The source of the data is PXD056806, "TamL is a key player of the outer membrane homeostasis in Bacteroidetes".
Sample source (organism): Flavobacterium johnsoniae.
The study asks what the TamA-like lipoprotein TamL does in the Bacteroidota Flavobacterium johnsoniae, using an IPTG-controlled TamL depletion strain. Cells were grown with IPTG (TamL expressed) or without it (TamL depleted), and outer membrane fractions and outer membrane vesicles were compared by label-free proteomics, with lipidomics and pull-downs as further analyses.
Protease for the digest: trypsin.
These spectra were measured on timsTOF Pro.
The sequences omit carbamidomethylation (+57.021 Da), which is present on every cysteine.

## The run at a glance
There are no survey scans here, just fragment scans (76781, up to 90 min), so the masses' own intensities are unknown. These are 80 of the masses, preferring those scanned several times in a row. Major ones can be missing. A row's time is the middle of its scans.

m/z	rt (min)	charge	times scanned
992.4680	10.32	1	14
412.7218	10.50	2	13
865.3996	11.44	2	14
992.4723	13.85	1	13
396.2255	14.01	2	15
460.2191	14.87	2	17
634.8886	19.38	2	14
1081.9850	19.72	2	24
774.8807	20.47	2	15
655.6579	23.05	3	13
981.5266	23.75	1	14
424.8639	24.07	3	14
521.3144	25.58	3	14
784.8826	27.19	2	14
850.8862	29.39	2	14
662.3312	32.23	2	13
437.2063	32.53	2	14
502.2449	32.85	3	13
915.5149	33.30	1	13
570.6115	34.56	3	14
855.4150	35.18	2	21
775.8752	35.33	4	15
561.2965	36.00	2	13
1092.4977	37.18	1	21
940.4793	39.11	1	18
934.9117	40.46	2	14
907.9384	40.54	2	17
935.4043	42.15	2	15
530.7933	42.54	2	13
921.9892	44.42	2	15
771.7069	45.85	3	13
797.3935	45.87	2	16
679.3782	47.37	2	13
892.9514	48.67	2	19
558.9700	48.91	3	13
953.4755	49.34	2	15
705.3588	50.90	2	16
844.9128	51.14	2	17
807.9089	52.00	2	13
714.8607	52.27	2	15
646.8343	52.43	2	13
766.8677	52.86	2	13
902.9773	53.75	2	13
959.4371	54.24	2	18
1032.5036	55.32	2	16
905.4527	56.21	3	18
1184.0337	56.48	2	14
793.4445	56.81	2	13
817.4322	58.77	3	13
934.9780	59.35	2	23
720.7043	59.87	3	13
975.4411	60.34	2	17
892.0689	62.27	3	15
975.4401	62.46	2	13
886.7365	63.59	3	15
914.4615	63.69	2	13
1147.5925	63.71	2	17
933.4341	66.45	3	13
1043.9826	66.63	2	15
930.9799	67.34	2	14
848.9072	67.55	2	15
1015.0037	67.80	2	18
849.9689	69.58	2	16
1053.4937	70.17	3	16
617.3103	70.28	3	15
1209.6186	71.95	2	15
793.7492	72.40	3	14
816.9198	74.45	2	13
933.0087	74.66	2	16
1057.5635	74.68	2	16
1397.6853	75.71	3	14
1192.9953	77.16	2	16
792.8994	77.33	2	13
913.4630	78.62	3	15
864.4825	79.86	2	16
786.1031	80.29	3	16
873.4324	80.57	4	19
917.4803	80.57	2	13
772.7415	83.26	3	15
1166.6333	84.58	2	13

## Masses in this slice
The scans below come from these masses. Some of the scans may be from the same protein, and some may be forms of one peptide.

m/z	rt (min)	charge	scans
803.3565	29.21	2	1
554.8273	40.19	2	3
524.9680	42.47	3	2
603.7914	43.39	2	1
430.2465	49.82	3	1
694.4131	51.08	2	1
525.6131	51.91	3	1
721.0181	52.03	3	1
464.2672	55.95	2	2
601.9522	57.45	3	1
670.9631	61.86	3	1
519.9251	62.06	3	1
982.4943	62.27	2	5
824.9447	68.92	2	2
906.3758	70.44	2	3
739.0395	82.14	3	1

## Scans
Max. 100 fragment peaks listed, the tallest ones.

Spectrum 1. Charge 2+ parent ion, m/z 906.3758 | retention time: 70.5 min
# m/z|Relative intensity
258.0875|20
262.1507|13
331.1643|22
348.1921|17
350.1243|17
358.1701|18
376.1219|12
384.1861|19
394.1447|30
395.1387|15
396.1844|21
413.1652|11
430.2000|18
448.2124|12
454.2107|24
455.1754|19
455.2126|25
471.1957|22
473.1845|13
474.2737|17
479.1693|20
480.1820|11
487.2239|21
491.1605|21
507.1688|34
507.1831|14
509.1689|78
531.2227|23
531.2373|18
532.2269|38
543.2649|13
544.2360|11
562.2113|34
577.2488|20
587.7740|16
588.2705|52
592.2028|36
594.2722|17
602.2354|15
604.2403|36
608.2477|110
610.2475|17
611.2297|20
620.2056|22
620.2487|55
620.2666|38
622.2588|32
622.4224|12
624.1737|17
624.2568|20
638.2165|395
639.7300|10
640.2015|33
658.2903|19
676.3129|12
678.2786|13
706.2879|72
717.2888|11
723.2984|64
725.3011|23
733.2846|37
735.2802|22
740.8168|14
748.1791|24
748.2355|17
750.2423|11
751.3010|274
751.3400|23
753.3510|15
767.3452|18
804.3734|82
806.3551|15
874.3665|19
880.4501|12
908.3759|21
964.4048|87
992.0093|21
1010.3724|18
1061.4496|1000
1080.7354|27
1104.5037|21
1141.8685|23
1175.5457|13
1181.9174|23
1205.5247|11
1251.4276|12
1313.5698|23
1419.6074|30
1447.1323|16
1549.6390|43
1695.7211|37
Candidates:
1) DFMDEIPCPVCEGSR (prob. 99%)
Protein: UvrABC system protein A (SAMN05444388_11426, A0A1M5UK94)
Annotation:
* 262.1507 = y2
* 394.1447 = b3
* 430.2000 = y4-18
* 448.2124 = y4
* 454.2107 = internal-PCPV
* 455.2126 = internal-DEIP
* 491.1605 = b4-18
* 509.1689 = b4
* 531.2227 = y9^2+
* 587.7740 = y10^2+
* 608.2477 = y5
* 620.2056 = b5-18
* 638.2165 = b5
* 733.2846 = b6-18
* 751.3010 = b6
* 804.3734 = y7
* 964.4048 = y8
* 1061.4496 = y9
* 1549.6390 = y13

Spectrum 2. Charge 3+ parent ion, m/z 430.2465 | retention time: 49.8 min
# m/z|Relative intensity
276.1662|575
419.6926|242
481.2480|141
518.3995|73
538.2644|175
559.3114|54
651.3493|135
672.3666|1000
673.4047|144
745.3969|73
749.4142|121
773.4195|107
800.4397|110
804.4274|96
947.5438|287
Candidates:
1) VEIFKPAIDTR (prob. 90%)
Protein: Thymidine kinase (tdk, A5FME9)
Annotation:
* 276.1662 = y2
* 672.3666 = y6
* 947.5438 = y8

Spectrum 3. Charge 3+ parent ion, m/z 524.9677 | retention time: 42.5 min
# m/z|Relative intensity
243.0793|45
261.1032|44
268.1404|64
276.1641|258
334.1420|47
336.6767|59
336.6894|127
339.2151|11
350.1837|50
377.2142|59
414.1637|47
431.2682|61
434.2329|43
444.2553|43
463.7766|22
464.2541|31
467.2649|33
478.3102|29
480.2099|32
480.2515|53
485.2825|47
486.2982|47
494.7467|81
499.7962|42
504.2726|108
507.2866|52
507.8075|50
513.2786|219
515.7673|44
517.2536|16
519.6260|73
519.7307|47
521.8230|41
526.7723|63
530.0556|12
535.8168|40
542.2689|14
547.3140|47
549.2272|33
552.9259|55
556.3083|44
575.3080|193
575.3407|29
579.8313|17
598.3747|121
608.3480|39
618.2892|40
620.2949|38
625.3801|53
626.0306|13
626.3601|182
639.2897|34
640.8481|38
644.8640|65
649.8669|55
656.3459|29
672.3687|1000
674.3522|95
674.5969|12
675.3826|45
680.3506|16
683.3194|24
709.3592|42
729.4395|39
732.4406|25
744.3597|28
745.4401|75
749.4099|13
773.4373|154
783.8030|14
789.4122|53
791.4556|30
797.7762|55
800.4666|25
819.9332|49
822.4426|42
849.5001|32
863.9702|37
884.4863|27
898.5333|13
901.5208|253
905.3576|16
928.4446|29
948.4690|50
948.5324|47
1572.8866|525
Candidates:
1) QRVEIFKPAIDTR (prob. 99%)
Protein: Thymidine kinase (tdk, A5FME9)
Annotation:
* 268.1404 = b2-17
* 276.1641 = y2
* 336.6894 = y6^2+
* 485.2825 = a4
* 499.7962 = b8^2+
* 504.2726 = y4
* 513.2786 = b4
* 575.3080 = y5
* 608.3480 = b5-18
* 626.3601 = b5
* 640.8481 = b11-17^2+
* 644.8640 = y11^2+
* 672.3687 = y6
* 745.4401 = a6
* 773.4373 = b6
* 800.4666 = y7
* 884.4863 = b7-17
* 901.5208 = b7
* 1572.8866 = p

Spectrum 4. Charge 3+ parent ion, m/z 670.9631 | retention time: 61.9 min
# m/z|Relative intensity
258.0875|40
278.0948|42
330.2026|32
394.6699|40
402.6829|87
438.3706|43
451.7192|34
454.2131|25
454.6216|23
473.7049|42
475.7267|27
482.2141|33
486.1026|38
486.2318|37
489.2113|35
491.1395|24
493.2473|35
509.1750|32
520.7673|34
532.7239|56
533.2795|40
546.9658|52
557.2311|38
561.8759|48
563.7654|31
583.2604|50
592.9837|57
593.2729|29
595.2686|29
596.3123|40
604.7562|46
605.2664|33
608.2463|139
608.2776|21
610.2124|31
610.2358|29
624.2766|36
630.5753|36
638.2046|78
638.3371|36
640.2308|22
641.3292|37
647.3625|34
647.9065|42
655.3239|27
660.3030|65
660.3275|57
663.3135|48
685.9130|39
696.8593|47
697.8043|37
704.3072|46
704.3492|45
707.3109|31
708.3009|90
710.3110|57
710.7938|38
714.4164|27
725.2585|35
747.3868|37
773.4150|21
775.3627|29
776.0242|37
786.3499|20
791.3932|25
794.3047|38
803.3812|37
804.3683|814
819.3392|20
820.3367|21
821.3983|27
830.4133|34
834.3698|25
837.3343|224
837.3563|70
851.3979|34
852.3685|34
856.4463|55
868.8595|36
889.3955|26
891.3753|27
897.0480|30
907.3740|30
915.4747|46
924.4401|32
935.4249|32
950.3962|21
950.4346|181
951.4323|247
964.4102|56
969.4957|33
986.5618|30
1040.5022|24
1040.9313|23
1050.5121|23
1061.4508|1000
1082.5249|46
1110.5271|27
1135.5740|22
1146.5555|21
Against scan 1, this peptide measures about 199.13 Da heavier. Recurring here: that scan's y5, y7, y8 and y9. Moved by the same mass: that scan's b3 to 593.2729 (b5 here), b4 to 708.3009 (b6 here), b5 to 837.3343 (b7 here), b6 to 950.4346 (b8 here).
Candidates:
1) AKDFMDEIPCPVCEGSR (prob. 99%)
Protein: UvrABC system protein A (SAMN05444388_11426, A0A1M5UK94)
Annotation:
* 402.6829 = y7^2+
* 454.2131 = internal-PCPV
* 473.7049 = y8-18^2+
* 475.7267 = b8^2+
* 593.2729 = b5
* 608.2463 = y5
* 707.3109 = y6
* 708.3009 = b6
* 786.3499 = y7-18
* 804.3683 = y7
* 819.3392 = b7-18
* 820.3367 = b7-18 isotope
* 837.3343 = b7
* 950.4346 = b8
* 964.4102 = y8
* 1061.4508 = y9

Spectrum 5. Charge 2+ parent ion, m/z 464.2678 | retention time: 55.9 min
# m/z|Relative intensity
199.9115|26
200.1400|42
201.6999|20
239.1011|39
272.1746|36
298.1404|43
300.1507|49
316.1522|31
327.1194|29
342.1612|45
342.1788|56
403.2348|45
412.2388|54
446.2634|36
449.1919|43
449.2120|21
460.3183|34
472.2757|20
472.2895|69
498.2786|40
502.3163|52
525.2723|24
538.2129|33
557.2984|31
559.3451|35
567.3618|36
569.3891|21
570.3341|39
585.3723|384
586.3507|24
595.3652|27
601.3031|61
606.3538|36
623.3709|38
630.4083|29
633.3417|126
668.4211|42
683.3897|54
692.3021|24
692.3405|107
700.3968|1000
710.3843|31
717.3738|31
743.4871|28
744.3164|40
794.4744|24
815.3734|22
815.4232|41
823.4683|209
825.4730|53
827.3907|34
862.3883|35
Candidates:
1) NIDISIPR (prob. 98%)
Protein: UvrABC system protein A (SAMN05444388_11426, A0A1M5UK94)
Annotation:
* 200.1400 = a2
* 272.1746 = y2
* 298.1404 = internal-DIS-18
* 316.1522 = internal-DIS
* 472.2895 = y4
* 525.2723 = b5-18
* 567.3618 = y5-18
* 585.3723 = y5
* 700.3968 = y6

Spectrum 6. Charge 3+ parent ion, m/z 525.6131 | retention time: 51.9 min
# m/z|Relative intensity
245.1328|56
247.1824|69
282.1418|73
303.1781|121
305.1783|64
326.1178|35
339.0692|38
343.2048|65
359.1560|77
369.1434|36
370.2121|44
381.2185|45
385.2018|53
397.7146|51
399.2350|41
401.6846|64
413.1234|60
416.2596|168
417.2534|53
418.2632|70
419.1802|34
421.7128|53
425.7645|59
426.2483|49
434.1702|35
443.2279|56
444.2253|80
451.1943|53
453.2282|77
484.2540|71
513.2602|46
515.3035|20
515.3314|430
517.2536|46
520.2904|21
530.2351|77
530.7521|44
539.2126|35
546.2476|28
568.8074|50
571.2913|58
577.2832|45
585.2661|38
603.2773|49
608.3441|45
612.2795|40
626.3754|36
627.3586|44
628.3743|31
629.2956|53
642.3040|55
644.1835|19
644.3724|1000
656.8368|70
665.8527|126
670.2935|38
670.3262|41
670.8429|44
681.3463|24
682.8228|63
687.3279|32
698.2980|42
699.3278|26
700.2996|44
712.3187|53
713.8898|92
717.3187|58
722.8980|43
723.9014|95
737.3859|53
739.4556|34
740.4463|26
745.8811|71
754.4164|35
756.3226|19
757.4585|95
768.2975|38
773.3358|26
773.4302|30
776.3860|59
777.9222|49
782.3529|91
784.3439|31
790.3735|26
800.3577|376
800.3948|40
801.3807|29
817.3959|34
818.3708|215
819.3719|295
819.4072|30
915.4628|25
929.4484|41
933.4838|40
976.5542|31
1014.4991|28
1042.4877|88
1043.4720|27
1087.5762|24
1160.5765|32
Candidates:
1) MLDKDNTIEVLGAR (prob. 99%)
Protein: UvrABC system protein A (SAMN05444388_11426, A0A1M5UK94)
Annotation:
* 245.1328 = b2
* 303.1781 = y3
* 359.1560 = internal-DKD
* 399.2350 = y4-17
* 416.2596 = y4
* 515.3314 = y5
* 530.7521 = b9^2+
* 585.2661 = b5-18
* 603.2773 = b5
* 608.3441 = y11^2+
* 644.3724 = y6
* 665.8527 = y12^2+
* 700.2996 = b6-17
* 713.8898 = y13-17^2+
* 717.3187 = b6
* 739.4556 = y7-18
* 757.4585 = y7
* 790.3735 = a7
* 800.3577 = b7-18
* 818.3708 = b7
* 1042.4877 = b9-18
* 1043.4720 = b9-17
* 1087.5762 = y10

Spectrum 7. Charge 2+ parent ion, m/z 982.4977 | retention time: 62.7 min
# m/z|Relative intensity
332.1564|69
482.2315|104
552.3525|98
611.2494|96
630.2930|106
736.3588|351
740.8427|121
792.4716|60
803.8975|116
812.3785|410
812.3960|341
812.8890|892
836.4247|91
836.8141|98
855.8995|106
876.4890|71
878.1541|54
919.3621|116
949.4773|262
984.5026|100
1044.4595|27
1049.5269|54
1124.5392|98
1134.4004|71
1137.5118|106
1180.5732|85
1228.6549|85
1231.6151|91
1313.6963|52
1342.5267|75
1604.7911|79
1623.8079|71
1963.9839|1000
Candidates: no peptide assigned

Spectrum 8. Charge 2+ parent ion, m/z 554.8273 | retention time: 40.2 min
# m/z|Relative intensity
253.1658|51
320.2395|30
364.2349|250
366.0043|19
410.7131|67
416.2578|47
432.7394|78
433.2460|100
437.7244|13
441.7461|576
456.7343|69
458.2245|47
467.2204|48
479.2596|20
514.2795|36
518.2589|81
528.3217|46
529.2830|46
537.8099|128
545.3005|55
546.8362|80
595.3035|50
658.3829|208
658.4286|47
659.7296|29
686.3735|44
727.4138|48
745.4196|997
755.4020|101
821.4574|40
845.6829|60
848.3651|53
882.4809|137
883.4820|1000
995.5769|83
Candidates:
1) LIHSLEQLR (prob. 99%)
Protein: UvrABC system protein A (SAMN05444388_11426, A0A1M5UK94)
Annotation:
* 364.2349 = b3
* 416.2578 = y3
* 432.7394 = y7-18^2+
* 441.7461 = y7^2+
* 458.2245 = internal-SLEQ
* 545.3005 = y4
* 658.3829 = y5
* 727.4138 = y6-18
* 745.4196 = y6
* 821.4574 = b7
* 882.4809 = y7
* 995.5769 = y8

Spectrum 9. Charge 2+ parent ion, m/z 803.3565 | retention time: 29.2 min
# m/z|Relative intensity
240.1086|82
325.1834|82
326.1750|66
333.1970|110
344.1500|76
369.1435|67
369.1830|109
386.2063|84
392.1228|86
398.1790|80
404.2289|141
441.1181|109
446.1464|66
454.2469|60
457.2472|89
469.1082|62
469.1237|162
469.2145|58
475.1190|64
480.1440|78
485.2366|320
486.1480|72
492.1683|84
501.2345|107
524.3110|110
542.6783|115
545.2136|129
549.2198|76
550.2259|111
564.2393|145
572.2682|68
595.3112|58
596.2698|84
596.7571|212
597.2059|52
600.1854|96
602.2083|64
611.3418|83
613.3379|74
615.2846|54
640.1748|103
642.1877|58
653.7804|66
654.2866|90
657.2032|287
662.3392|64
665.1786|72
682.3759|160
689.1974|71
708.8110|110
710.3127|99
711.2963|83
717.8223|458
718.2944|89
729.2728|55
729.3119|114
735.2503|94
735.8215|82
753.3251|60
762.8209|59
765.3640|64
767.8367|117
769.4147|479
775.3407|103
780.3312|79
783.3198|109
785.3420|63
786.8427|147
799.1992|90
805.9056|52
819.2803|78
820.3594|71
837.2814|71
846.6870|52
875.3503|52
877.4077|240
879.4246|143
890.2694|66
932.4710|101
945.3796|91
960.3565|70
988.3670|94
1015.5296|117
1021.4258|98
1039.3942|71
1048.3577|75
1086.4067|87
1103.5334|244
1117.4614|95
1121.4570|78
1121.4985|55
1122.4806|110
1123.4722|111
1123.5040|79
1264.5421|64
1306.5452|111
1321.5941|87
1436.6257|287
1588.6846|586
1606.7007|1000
Candidates:
1) AVENAEDDTEQAWK (prob. 99%)
Protein: N-acetylmuramic acid 6-phosphate etherase (murQ, A0A1M5J499)
Annotation:
* 333.1970 = y2
* 404.2289 = y3
* 485.2366 = b5
* 596.2698 = b6-18
* 596.7571 = y10^2+
* 653.7804 = y11^2+
* 654.2866 = y11^2+ isotope
* 711.2963 = b7-18
* 718.2944 = y12^2+
* 729.3119 = b7
* 767.8367 = y13^2+
* 877.4077 = y7
* 945.3796 = b9
* 1121.4570 = y9
* 1306.5452 = y11

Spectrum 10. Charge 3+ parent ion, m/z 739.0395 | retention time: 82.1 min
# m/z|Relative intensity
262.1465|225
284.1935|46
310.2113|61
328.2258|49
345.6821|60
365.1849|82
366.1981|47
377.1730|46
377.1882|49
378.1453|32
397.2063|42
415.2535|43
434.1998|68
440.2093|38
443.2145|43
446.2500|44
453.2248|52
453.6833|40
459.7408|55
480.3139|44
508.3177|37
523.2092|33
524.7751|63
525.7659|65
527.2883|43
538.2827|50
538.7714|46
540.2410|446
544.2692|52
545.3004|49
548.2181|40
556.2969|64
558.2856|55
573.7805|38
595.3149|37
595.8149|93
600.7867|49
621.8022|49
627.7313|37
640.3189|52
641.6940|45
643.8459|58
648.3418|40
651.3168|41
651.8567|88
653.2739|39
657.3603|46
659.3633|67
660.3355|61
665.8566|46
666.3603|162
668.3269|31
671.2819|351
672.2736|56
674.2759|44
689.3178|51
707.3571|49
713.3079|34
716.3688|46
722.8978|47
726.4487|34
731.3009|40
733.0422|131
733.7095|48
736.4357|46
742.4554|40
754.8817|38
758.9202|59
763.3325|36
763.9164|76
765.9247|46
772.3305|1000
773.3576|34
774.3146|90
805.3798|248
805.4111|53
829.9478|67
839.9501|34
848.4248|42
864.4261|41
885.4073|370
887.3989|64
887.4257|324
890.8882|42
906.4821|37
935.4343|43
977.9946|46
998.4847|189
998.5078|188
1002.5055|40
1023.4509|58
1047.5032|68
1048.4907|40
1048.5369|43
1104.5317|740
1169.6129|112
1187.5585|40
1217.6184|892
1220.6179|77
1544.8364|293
Candidates:
1) IHNPDLDIEGLLLTMYDSR (prob. 99%)
Protein: Chromosome partitioning protein (SAMN05444388_103185, A0A1M7DNX8)
Annotation:
* 262.1465 = y2
* 310.2113 = internal-LLT-18
* 328.2258 = internal-LLT
* 345.6821 = b6^2+
* 377.1730 = y3
* 434.1998 = y7-18^2+
* 443.2145 = y7^2+
* 459.7408 = b8^2+
* 523.2092 = y4-17
* 540.2410 = y4
* 556.2969 = y9^2+
* 600.7867 = b11-17^2+
* 640.3189 = y11-18^2+
* 653.2739 = y5-18
* 665.8566 = b12^2+
* 671.2819 = y5
* 733.0422 = p-18^3+
* 754.8817 = y13-17^2+
* 763.9164 = b14-18^2+
* 772.3305 = y6
* 805.3798 = b7
* 885.4073 = y7
* 998.5078 = y8
* 1047.5032 = b9
* 1104.5317 = b10
* 1217.6184 = b11
* 1544.8364 = b14

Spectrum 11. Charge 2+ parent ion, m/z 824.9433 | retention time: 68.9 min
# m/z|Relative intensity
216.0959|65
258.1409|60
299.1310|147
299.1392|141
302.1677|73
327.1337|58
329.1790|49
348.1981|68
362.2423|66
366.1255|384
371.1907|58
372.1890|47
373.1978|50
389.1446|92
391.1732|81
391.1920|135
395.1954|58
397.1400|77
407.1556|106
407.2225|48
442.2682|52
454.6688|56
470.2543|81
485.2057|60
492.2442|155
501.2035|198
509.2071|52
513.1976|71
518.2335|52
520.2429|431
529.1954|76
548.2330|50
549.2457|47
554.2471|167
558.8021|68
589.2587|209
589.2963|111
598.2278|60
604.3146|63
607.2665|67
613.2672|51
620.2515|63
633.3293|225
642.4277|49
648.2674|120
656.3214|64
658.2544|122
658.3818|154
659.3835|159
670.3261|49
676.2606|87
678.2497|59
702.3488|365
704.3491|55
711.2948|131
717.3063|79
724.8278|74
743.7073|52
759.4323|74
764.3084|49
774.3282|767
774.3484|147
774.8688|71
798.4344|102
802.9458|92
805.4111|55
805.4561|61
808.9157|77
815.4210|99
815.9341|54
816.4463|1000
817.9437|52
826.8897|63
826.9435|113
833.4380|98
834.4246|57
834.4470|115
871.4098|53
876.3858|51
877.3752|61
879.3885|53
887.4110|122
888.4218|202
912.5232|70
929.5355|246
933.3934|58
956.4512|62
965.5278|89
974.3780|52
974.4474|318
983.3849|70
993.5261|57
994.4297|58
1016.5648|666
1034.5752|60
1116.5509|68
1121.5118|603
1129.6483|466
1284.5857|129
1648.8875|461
Candidates:
1) YGGEIISIGTPAETLK (prob. 90%)
Protein: UvrABC system protein A (SAMN05444388_11426, A0A1M5UK94)
Annotation:
* 389.1446 = b4-18
* 407.1556 = b4
* 492.2442 = a5
* 520.2429 = b5
* 633.3293 = b6
* 658.3818 = y6
* 702.3488 = b7-18
* 759.4323 = y7
* 798.4344 = y8-18
* 815.4210 = b8-18
* 815.9341 = p-18^2+
* 816.4463 = y8
* 833.4380 = b8
* 929.5355 = y9
* 1016.5648 = y10
* 1129.6483 = y11
* 1648.8875 = p
Likely also present: SDYYFSLGYYDEK [z=2] - b4 529.1954, y4 554.2471, b5 676.2606, y6 774.3282, b7 876.3858, y8 974.4474, y9 1121.5118, y10 1284.5857

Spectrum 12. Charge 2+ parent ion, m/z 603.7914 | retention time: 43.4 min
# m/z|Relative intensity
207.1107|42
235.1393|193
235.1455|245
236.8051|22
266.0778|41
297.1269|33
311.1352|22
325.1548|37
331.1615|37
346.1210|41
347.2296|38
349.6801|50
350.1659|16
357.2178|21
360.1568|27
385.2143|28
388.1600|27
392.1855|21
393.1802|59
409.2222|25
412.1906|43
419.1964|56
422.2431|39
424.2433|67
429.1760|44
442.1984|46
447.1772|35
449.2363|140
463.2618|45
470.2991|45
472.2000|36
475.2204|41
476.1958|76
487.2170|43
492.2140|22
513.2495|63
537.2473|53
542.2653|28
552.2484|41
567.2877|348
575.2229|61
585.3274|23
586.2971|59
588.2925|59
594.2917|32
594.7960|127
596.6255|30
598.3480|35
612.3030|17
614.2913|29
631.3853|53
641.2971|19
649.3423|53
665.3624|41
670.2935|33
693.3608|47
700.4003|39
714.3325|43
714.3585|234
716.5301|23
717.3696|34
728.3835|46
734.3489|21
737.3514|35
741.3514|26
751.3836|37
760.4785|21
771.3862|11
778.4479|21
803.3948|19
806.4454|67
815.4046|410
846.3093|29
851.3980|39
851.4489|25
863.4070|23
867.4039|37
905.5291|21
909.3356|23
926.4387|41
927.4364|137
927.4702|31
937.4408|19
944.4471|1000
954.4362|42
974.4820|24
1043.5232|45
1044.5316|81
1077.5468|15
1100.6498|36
Candidates:
1) YVETFSAYAR (prob. 99%)
Protein: UvrABC system protein A (SAMN05444388_11426, A0A1M5UK94)
Annotation:
* 235.1455 = a2
* 392.1855 = b3
* 393.1802 = internal-SAYA
* 409.2222 = y3
* 475.2204 = b4-18
* 513.2495 = y9-18^2+
* 567.2877 = y5
* 594.7960 = p-18^2+
* 714.3585 = y6
* 815.4046 = y7
* 926.4387 = y8-18
* 927.4364 = y8-17
* 944.4471 = y8
* 1043.5232 = y9

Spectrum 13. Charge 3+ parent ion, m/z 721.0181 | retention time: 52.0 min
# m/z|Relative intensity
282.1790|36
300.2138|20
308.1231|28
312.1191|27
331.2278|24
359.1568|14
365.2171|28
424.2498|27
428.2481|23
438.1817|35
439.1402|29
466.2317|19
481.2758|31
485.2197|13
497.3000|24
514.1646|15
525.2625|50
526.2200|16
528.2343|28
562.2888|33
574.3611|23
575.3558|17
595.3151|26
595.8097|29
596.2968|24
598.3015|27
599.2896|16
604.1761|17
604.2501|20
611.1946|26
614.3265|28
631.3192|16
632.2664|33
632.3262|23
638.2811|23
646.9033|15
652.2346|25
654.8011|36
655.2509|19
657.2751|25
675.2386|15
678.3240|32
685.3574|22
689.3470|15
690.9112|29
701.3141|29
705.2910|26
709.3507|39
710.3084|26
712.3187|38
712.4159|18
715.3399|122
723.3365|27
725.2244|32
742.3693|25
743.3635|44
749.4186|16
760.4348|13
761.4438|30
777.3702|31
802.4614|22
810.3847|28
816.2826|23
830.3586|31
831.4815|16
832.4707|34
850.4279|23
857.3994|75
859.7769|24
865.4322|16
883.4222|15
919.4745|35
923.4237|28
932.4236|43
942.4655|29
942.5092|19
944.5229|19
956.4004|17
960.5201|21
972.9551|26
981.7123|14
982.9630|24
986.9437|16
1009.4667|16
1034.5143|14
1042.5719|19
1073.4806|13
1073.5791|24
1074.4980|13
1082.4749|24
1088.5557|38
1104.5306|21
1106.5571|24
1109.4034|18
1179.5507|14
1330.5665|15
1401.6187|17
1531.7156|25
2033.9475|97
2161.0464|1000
Candidates:
1) KAVENAEDDTEQAWKDLAK (prob. 99%)
Protein: N-acetylmuramic acid 6-phosphate etherase (murQ, A0A1M5J499)
Annotation:
* 282.1790 = b3-17
* 331.2278 = y3
* 359.1568 = internal-TEQ
* 428.2481 = b4
* 525.2625 = b5-17
* 528.2343 = b10-18^2+
* 574.3611 = y5
* 595.3151 = y10^2+
* 596.2968 = b6-17
* 657.2751 = b12-17^2+
* 678.3240 = y18^3+
* 701.3141 = b13^2+
* 715.3399 = p-17^3+
* 742.3693 = b7
* 760.4348 = y6
* 810.3847 = y14^2+
* 831.4815 = y7
* 857.3994 = b8
* 923.4237 = y16-17^2+
* 942.5092 = y8-17
* 972.9551 = y17-17^2+
* 1073.4806 = b10
* 1088.5557 = y9
* 1330.5665 = b12
* 1401.6187 = b13
* 1531.7156 = y13-17
* 2161.0464 = p

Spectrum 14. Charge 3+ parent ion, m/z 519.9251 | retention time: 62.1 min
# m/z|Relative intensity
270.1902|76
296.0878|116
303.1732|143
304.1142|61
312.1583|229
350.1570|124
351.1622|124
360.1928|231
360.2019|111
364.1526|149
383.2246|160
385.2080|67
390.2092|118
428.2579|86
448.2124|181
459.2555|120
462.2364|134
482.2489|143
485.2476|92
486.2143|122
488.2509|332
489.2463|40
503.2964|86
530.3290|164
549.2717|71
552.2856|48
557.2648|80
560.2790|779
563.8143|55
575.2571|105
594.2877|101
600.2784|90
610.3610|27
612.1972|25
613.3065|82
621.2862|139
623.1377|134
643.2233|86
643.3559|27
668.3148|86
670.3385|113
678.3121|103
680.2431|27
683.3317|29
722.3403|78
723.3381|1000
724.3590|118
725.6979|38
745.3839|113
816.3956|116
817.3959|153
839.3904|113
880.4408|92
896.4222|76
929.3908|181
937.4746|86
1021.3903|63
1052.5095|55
Candidates:
1) SSLAFDTIYAEGQR (prob. 50%)
2) SSLAFDTLYAEGQR (prob. 50%)
Protein: UvrABC system protein A (SAMN05444388_11426, A0A1M5UK94)
Annotation, assuming the first:
* 303.1732 = y2
* 360.2019 = y3
* 364.1526 = internal-FDT
* 488.2509 = b5-18
* 489.2463 = y4
* 560.2790 = y5
* 600.2784 = y10^2+
* 621.2862 = b6
* 683.3317 = y12-18^2+
* 722.3403 = b7
* 723.3381 = y6
* 817.3959 = b8-18
* 937.4746 = y8
* 1052.5095 = y9

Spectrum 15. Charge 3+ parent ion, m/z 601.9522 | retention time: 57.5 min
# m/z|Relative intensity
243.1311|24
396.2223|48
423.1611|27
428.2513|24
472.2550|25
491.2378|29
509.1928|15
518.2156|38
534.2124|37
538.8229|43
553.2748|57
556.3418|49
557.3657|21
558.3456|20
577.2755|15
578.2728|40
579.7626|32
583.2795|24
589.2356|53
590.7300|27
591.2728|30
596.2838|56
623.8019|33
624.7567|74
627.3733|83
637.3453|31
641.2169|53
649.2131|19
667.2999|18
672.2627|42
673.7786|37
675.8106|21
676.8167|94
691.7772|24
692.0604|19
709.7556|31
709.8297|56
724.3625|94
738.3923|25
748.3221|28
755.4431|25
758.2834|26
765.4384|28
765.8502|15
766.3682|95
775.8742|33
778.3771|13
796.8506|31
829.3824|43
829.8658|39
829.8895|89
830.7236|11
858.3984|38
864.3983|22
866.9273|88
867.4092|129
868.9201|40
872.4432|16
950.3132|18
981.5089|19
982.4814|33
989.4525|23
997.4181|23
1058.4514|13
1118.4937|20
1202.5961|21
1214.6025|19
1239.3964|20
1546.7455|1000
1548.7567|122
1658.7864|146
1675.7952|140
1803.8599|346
Candidates: unidentified

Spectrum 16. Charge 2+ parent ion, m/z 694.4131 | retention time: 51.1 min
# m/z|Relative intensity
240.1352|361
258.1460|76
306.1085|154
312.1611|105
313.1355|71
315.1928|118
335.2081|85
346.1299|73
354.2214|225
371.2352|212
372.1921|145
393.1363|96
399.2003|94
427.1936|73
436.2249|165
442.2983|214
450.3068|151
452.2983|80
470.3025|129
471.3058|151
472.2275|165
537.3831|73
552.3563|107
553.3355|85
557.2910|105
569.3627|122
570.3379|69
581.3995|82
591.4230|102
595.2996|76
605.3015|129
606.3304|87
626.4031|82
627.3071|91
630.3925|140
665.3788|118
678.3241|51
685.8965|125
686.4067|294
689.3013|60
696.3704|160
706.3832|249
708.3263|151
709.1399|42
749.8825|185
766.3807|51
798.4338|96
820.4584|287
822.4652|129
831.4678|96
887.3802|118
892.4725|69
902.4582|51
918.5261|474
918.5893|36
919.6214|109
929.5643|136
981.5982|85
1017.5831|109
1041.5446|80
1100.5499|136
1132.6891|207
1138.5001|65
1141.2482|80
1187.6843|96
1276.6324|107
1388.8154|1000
Candidates:
1) EKLVVITGLSGSGK (prob. 90%)
Protein: UvrABC system protein A (SAMN05444388_11426, A0A1M5UK94)
Annotation:
* 240.1352 = b2-18
* 258.1460 = b2
* 371.2352 = b3
* 470.3025 = b4
* 569.3627 = b5
* 685.8965 = p-17^2+
* 706.3832 = y8
* 918.5261 = y10
* 1017.5831 = y11

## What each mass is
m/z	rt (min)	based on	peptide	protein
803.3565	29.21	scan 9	AVENAEDDTEQAWK	murQ
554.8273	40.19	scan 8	LIHSLEQLR	UvrABC system protein A (A0A1M5UK94)
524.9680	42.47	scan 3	QRVEIFKPAIDTR	tdk
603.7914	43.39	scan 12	YVETFSAYAR	UvrABC system protein A (A0A1M5UK94)
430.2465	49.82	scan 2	VEIFKPAIDTR	tdk
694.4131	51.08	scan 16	EKLVVITGLSGSGK	UvrABC system protein A (A0A1M5UK94)
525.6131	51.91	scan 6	MLDKDNTIEVLGAR	UvrABC system protein A (A0A1M5UK94)
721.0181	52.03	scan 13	KAVENAEDDTEQAWKDLAK	murQ
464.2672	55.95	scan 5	NIDISIPR	UvrABC system protein A (A0A1M5UK94)
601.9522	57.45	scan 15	no label	-
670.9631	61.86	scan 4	AKDFMDEIPCPVCEGSR	UvrABC system protein A (A0A1M5UK94)
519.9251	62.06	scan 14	SSLAFDTIYAEGQR (I or L uncertain)	UvrABC system protein A (A0A1M5UK94)
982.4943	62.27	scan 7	no label	-
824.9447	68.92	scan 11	YGGEIISIGTPAETLK	UvrABC system protein A (A0A1M5UK94)
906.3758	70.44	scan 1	DFMDEIPCPVCEGSR	UvrABC system protein A (A0A1M5UK94)
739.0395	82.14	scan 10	IHNPDLDIEGLLLTMYDSR	Chromosome partitioning protein (A0A1M7DNX8)

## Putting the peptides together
- Scans 1, 4, 5, 6, 8, 11, 12, 14 and 16: 9 peptides of UvrABC system protein A (SAMN05444388_11426, A0A1M5UK94). These scans cover residues 1-14, 20-55, 57-66, 400-416, 532-540 and 572-587 of its 943 residues.
- Scans 2 and 3: 2 peptides of Thymidine kinase (tdk, A5FME9). These scans cover residues 43-55 of its 194 residues.
- Scans 9 and 13: 2 peptides of N-acetylmuramic acid 6-phosphate etherase (murQ, A0A1M5J499). These scans cover residues 107-125 of its 275 residues.